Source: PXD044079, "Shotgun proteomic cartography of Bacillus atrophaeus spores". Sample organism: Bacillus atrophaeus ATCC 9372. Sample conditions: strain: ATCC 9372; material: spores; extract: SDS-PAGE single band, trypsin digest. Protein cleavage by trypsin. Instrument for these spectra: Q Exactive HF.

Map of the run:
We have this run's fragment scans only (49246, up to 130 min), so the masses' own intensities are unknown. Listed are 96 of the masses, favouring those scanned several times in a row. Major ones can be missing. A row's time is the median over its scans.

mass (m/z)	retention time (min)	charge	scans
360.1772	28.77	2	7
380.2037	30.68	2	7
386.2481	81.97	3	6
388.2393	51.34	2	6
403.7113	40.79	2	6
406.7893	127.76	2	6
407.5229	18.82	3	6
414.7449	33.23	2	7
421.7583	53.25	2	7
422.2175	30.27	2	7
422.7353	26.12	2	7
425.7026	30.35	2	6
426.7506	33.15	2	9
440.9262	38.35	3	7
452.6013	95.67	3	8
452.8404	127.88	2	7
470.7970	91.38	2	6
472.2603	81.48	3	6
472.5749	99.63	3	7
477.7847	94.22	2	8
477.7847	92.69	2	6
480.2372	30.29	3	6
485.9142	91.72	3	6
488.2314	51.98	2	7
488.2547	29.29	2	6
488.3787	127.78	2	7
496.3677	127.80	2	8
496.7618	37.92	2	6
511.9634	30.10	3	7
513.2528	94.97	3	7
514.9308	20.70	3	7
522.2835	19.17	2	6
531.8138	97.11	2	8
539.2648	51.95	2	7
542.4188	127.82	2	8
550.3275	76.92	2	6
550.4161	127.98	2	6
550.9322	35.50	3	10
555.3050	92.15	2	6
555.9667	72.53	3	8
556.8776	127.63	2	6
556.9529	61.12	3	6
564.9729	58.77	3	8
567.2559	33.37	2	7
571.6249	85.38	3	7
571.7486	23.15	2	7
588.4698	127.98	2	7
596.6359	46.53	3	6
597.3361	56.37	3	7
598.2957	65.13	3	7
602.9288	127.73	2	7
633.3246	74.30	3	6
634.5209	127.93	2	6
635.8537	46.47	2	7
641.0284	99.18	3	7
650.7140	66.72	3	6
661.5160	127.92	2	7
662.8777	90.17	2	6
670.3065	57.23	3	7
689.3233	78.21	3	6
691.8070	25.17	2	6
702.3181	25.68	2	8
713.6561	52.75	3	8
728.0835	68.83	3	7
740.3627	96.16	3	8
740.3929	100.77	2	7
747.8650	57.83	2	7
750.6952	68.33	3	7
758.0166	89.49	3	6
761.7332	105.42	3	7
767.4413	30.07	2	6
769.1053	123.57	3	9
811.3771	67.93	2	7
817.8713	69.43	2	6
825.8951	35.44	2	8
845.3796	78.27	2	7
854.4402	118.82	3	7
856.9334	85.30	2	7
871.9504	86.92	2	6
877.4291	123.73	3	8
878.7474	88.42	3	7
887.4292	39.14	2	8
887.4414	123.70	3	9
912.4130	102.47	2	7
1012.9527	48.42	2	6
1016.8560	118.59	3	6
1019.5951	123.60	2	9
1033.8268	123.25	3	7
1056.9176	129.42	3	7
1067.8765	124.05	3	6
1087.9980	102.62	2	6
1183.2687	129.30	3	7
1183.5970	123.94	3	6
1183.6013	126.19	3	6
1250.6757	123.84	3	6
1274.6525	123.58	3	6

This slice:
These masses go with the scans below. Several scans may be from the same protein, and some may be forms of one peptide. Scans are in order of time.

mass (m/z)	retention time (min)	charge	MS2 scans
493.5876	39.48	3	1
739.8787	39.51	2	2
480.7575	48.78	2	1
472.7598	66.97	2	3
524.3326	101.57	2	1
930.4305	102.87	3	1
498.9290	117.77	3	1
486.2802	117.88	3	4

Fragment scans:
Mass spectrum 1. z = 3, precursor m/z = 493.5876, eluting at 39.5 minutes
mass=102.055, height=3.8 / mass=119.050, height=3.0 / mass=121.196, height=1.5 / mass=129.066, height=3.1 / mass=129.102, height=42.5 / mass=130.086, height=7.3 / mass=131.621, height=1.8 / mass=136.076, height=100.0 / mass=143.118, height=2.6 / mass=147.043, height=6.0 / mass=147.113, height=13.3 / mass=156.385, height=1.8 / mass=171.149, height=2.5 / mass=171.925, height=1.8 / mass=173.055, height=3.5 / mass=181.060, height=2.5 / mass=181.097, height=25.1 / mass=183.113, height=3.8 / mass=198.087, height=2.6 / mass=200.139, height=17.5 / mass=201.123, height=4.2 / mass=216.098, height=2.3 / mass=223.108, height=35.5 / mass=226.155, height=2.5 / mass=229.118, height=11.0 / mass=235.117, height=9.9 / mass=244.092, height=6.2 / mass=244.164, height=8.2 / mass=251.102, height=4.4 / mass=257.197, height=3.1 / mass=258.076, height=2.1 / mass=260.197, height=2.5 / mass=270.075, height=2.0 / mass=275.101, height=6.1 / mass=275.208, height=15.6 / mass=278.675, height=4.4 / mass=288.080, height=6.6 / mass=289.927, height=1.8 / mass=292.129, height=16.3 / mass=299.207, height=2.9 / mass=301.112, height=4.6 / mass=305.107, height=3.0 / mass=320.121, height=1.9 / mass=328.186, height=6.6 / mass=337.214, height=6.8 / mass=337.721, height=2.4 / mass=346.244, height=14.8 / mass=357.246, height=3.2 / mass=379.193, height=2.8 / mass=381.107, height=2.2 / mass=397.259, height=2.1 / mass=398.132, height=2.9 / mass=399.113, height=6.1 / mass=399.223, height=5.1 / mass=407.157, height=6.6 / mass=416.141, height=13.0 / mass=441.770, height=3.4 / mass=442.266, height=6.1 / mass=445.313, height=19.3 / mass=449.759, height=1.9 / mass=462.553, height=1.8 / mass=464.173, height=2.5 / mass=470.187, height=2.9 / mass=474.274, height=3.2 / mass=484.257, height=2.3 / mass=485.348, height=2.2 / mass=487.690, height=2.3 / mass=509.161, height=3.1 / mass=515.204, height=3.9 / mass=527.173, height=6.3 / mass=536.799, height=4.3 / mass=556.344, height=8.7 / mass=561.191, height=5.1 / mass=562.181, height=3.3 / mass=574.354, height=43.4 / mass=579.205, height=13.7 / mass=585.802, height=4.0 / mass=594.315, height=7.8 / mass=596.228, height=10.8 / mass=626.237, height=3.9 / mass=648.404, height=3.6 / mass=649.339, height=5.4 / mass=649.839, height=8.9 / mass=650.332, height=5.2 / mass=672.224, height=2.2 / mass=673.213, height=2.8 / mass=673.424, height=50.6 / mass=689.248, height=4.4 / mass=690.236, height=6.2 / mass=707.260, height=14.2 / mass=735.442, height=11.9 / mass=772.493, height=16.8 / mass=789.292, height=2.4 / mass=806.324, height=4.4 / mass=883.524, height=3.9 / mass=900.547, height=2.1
First choice: YQDGDQVVEVAKK - firm, 98%
Ion assignments: 147.11 is y1 | 275.21 is y2 | 346.24 is y3 | 445.31 is y4 | 574.35 is y5 | 673.42 is y6 | 337.21 is y6++ | 772.49 is y7 | 900.55 is y8 | 536.80 is y10++ | 594.32 is y11++ | 292.13 is b2 | 407.16 is b3 | 464.17 is b4 | 579.21 is b5 | 707.26 is b6 | 806.32 is b7 | 129.10 is y1-H2O | 130.09 is y1-NH3 | 257.20 is y2-H2O | 556.34 is y5-H2O | 278.68 is y5-H2O++ | 883.52 is y8-NH3 | 441.77 is y8-H2O++ | 442.27 is y8-NH3++ | 585.80 is y11-NH3++ | 649.34 is y12-H2O++ | 649.84 is y12-NH3++ | 275.10 is b2-NH3 | 561.19 is b5-H2O | 562.18 is b5-NH3 | 689.25 is b6-H2O | 690.24 is b6-NH3 | 789.29 is b7-NH3 | 173.06 is int. DG | 200.14 is int. AK | 201.12 is int. VE-CO | 216.10 is int. QD-CO | 229.12 is int. VE | 244.09 is int. QD | 288.08 is int. DGD | 299.21 is int. VAK | 301.11 is int. QDG | 328.19 is int. VVE | 399.22 is int. VEVA | 416.14 is int. QDGD | 102.06 is immonium E | 136.08 is immonium Y

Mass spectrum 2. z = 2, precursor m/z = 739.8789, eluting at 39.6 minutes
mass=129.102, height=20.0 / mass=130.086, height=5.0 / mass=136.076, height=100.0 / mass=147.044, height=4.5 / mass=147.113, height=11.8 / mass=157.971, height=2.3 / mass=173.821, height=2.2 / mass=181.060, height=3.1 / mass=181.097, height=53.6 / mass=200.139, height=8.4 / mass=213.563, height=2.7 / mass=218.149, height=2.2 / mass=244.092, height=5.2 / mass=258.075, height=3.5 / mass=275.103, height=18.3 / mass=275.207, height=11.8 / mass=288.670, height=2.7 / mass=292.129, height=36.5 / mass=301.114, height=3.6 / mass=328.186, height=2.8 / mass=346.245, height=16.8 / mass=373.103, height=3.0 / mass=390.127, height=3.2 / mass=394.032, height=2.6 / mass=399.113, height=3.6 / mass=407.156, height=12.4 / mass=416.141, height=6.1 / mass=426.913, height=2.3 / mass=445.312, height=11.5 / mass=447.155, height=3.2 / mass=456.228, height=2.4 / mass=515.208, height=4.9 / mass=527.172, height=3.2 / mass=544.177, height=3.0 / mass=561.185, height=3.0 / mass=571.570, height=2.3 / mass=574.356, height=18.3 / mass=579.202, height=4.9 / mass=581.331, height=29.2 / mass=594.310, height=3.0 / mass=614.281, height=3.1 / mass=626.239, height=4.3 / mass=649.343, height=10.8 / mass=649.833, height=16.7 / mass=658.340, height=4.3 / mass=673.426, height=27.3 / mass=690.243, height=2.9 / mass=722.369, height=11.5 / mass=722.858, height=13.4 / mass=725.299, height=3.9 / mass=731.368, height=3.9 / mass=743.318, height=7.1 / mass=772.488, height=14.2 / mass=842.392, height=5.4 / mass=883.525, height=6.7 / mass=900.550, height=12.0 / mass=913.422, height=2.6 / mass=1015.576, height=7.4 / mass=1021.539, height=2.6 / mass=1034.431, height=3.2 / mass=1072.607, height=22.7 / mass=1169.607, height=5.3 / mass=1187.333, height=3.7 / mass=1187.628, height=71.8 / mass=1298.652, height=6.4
The same neutral mass as scan 1, in a different charge state and at about the same time. Shared peaks include that scan's y2, y3, y4, y5, y6, y7, y8 and y11++.
First choice: YQDGDQVVEVAKK - firm, 99%
Ion assignments: 147.11 is y1 | 275.21 is y2 | 346.25 is y3 | 445.31 is y4 | 574.36 is y5 | 673.43 is y6 | 772.49 is y7 | 900.55 is y8 | 1015.58 is y9 | 1072.61 is y10 | 1187.63 is y11 | 594.31 is y11++ | 658.34 is y12++ | 292.13 is b2 | 407.16 is b3 | 579.20 is b5 | 1034.43 is b9 | 129.10 is y1-H2O | 130.09 is y1-NH3 | 883.53 is y8-NH3 | 1169.61 is y11-H2O | 1298.65 is y12-NH3 | 649.34 is y12-H2O++ | 649.83 is y12-NH3++ | 275.10 is b2-NH3 | 390.13 is b3-NH3 | 447.16 is b4-NH3 | 561.19 is b5-H2O | 690.24 is b6-NH3 | 731.37 is prec-NH3++ | 200.14 is int. AK | 244.09 is int. QD | 301.11 is int. QDG | 328.19 is int. VVE | 416.14 is int. QDGD | 136.08 is immonium Y

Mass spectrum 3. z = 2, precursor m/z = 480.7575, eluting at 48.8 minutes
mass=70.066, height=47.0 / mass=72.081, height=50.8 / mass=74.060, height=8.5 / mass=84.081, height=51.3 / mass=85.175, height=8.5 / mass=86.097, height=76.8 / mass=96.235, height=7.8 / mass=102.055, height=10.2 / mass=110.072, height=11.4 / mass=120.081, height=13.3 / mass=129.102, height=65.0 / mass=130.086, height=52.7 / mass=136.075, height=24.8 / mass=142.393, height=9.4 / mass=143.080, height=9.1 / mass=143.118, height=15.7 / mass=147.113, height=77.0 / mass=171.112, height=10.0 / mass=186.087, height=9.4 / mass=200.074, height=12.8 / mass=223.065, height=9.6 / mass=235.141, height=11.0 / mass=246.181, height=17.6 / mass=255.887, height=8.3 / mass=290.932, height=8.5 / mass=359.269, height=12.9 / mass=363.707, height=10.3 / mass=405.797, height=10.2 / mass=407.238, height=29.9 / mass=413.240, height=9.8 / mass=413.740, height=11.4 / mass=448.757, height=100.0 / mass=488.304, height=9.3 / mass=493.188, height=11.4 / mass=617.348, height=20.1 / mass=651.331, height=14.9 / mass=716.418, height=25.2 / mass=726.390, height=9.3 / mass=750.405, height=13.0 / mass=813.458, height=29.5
First choice: M(ox)PVEELVK - firm, 99%
Ion assignments: 147.11 is y1 | 246.18 is y2 | 359.27 is y3 | 488.30 is y4 | 617.35 is y5 | 716.42 is y6 | 407.24 is y7++ | 129.10 is y1-H2O | 130.09 is y1-NH3 | 651.33 is b6-CH4SO | 750.41 is b7-CH4SO | 448.76 is prec-CH4SO++ | 70.07 is immonium P | 72.08 is immonium V | 84.08 is immonium K-NH3 | 86.10 is immonium L/I | 102.06 is immonium E

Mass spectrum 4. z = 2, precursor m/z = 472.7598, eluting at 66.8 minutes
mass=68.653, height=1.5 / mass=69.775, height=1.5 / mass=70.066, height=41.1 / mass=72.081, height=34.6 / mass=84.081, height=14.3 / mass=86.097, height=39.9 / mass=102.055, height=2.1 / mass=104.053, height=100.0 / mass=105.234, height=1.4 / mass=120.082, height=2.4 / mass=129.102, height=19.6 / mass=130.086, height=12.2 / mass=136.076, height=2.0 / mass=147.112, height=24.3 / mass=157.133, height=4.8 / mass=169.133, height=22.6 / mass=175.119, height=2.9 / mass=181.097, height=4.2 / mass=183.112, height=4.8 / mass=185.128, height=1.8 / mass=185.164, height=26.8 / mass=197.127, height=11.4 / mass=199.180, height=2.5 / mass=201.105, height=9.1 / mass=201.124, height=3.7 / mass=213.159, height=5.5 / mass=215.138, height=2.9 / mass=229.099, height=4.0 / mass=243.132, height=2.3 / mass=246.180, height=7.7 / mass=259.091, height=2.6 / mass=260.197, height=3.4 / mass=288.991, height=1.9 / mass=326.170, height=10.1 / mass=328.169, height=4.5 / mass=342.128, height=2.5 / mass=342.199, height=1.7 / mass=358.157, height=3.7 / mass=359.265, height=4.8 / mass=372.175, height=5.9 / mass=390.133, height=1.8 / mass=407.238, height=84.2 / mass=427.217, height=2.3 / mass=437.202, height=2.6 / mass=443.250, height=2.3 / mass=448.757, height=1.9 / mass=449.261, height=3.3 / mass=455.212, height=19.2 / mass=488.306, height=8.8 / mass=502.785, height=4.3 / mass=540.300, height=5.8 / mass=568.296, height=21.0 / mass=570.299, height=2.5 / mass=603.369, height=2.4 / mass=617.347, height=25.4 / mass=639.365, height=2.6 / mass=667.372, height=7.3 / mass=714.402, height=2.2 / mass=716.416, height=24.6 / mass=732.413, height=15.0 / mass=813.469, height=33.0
Relative to scan 3, the neutral mass is about 16.00 Da lighter. The peaks in common include that scan's y1, y2, y3, y4, y5, y6 and y7++.
First choice: MPVEELVK - firm, 99%
Ion assignments: 147.11 is y1 | 246.18 is y2 | 359.27 is y3 | 488.31 is y4 | 617.35 is y5 | 716.42 is y6 | 813.47 is y7 | 407.24 is y7++ | 229.10 is b2 | 328.17 is b3 | 129.10 is y1-H2O | 130.09 is y1-NH3 | 201.11 is a2 | 169.13 is int. PV-CO | 185.16 is int. LV-CO | 197.13 is int. PV | 213.16 is int. LV | 215.14 is int. EL-CO | 243.13 is int. EL | 259.09 is int. EE | 326.17 is int. PVE | 342.20 is int. ELV | 358.16 is int. VEE | 372.18 is int. EEL | 455.21 is int. PVEE | 568.30 is int. PVEEL | 70.07 is immonium P | 72.08 is immonium V | 84.08 is immonium K-NH3 | 86.10 is immonium L/I | 102.06 is immonium E | 104.05 is immonium M

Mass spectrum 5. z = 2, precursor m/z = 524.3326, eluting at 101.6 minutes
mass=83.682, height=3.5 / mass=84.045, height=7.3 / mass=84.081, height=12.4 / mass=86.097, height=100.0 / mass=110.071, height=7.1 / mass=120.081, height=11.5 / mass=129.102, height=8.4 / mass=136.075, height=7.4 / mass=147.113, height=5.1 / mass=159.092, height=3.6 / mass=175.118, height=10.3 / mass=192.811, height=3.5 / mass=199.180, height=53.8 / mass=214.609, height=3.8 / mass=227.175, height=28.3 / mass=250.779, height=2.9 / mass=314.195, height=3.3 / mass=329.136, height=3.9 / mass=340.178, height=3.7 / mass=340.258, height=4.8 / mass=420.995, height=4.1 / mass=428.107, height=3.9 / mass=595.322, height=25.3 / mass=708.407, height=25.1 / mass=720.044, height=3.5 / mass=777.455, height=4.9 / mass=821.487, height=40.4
First choice: IIILTTFAR - firm, 99%
Ion assignments: 175.12 is y1 | 595.32 is y5 | 708.41 is y6 | 821.49 is y7 | 227.18 is b2 | 340.26 is b3 | 199.18 is a2 | 86.10 is immonium L/I | 120.08 is immonium F

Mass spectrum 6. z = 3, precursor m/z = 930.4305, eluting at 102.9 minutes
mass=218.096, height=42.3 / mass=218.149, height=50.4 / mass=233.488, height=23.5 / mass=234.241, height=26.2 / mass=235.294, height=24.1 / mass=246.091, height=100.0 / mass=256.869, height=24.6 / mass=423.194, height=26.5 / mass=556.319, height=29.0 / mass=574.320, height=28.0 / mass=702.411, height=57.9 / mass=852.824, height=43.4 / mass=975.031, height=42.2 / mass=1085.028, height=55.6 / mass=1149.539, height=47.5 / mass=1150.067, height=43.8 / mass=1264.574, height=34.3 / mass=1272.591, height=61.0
First choice: unknown

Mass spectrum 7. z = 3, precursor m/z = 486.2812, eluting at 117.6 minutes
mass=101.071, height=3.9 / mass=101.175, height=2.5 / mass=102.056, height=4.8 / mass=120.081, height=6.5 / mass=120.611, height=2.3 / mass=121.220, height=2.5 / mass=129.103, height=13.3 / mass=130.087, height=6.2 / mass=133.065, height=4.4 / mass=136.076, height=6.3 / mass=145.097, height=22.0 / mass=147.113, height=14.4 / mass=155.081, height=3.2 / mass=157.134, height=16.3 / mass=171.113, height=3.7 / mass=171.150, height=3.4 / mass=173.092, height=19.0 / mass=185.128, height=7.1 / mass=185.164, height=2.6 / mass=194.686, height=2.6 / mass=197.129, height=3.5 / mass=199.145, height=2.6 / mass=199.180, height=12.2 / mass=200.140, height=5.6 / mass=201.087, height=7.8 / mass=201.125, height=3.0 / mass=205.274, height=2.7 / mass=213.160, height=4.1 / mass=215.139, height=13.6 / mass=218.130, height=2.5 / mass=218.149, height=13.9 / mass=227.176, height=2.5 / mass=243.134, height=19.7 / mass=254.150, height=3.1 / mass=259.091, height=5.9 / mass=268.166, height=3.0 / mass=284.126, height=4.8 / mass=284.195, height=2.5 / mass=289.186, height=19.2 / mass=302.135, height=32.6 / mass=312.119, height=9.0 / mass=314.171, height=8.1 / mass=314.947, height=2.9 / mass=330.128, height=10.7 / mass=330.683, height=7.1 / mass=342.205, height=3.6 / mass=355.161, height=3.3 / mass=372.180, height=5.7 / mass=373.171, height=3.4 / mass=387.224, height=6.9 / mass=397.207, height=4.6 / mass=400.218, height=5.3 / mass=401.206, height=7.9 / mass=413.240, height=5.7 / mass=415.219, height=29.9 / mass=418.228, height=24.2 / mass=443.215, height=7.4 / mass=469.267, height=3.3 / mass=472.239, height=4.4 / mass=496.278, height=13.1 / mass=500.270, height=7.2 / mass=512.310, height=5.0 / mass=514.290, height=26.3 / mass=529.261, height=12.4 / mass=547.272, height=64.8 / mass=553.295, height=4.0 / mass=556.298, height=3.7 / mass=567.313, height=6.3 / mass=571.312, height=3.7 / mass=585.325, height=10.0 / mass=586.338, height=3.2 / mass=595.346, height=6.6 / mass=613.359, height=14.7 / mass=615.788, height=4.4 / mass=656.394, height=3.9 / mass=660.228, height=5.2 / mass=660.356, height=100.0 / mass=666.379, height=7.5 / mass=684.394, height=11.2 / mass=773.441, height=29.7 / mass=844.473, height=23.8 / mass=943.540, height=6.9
First choice: TAEIVVAIIEEAAK - firm, 99%
Ion assignments: 147.11 is y1 | 218.15 is y2 | 289.19 is y3 | 145.10 is y3++ | 418.23 is y4 | 547.27 is y5 | 660.36 is y6 | 330.68 is y6++ | 773.44 is y7 | 387.22 is y7++ | 844.47 is y8 | 943.54 is y9 | 173.09 is b2 | 302.14 is b3 | 415.22 is b4 | 514.29 is b5 | 613.36 is b6 | 684.39 is b7 | 129.10 is y1-H2O | 130.09 is y1-NH3 | 200.14 is y2-H2O | 201.13 is y2-NH3 | 400.22 is y4-H2O | 401.21 is y4-NH3 | 529.26 is y5-H2O | 155.08 is b2-H2O | 284.13 is b3-H2O | 397.21 is b4-H2O | 496.28 is b5-H2O | 595.35 is b6-H2O | 666.38 is b7-H2O | 656.39 is a7 | 157.13 is int. AI-CO | 171.11 is int. VA | 171.15 is int. VV-CO | 185.13 is int. AI | 185.16 is int. IV-CO | 199.15 is int. VV | 199.18 is int. II-CO | 201.09 is int. AE | 213.16 is int. IV | 215.14 is int. EI-CO | 227.18 is int. II | 243.13 is int. EI | 259.09 is int. EE | 284.20 is int. VAI | 312.12 is int. EEA-H2O | 314.17 is int. AEI | 330.13 is int. EEA | 342.21 is int. EIV | 413.24 is int. AEIV | 443.22 is int. IEEA | 102.06 is immonium E

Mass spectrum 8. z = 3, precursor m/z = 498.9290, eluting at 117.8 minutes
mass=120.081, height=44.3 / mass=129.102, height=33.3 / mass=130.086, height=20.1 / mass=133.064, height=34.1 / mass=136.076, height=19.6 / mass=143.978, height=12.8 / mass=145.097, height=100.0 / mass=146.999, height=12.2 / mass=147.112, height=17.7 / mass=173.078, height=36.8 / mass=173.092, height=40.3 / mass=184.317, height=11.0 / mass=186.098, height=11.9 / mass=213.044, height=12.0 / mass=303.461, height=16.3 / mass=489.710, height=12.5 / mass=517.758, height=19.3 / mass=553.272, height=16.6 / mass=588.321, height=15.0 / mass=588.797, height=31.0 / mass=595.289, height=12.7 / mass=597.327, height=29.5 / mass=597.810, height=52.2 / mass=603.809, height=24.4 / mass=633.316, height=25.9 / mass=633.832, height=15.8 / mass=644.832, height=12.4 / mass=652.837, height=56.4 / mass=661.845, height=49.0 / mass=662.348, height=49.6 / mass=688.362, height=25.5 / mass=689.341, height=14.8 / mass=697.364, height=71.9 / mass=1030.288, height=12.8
First choice: TAEIVVAIIEEAAK, carrying a calcium ion in place of two protons (+37.947 Da) at an undetermined site - speculative, 20%; IGFAMIEAAEKEGK as its M+1 isotope - speculative, 5%
The fragments do not clearly separate these candidates.
Ion assignments for the first candidate: 147.11 is y1 | 145.10 is y3++ | 597.33 is y11++ | 661.85 is y12++ | 697.36 is y13++ | 173.09 is b2 | 129.10 is y1-H2O | 130.09 is y1-NH3 | 588.32 is y11-H2O++ | 652.84 is y12-H2O++ | 688.36 is y13-H2O++ | 662.35 is y12++ isotope

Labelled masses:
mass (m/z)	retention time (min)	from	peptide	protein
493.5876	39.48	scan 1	YQDGDQVVEVAKK	Deacylase (A0ABM5LYL4)
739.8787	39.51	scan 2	YQDGDQVVEVAKK	Deacylase (A0ABM5LYL4)
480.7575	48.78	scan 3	M(ox)PVEELVK	Deacylase (A0ABM5LYL4)
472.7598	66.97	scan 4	MPVEELVK	Deacylase (A0ABM5LYL4)
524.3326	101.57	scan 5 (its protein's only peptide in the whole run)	IIILTTFAR	Two-component response regulator (DesK) (A0ABN3ZCM0) (rests on one peptide)
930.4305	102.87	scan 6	unlabelled	-
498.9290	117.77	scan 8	TAEIVVAIIEEAAK and a calcium ion in place of two protons (+37.947 Da), position not fixed by the fragments (only a guess)	Deacylase (A0ABM5LYL4), if the peptide is right
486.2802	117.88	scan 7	TAEIVVAIIEEAAK	Deacylase (A0ABM5LYL4)

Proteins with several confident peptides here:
- Scans 1, 2, 3, 4 and 7: 3 peptides of Deacylase (BATR1942_10265, A0ABM5LYL4). These scans cover residues 291-303 and 350-371 of its 371 residues. Scan 8 may belong here too.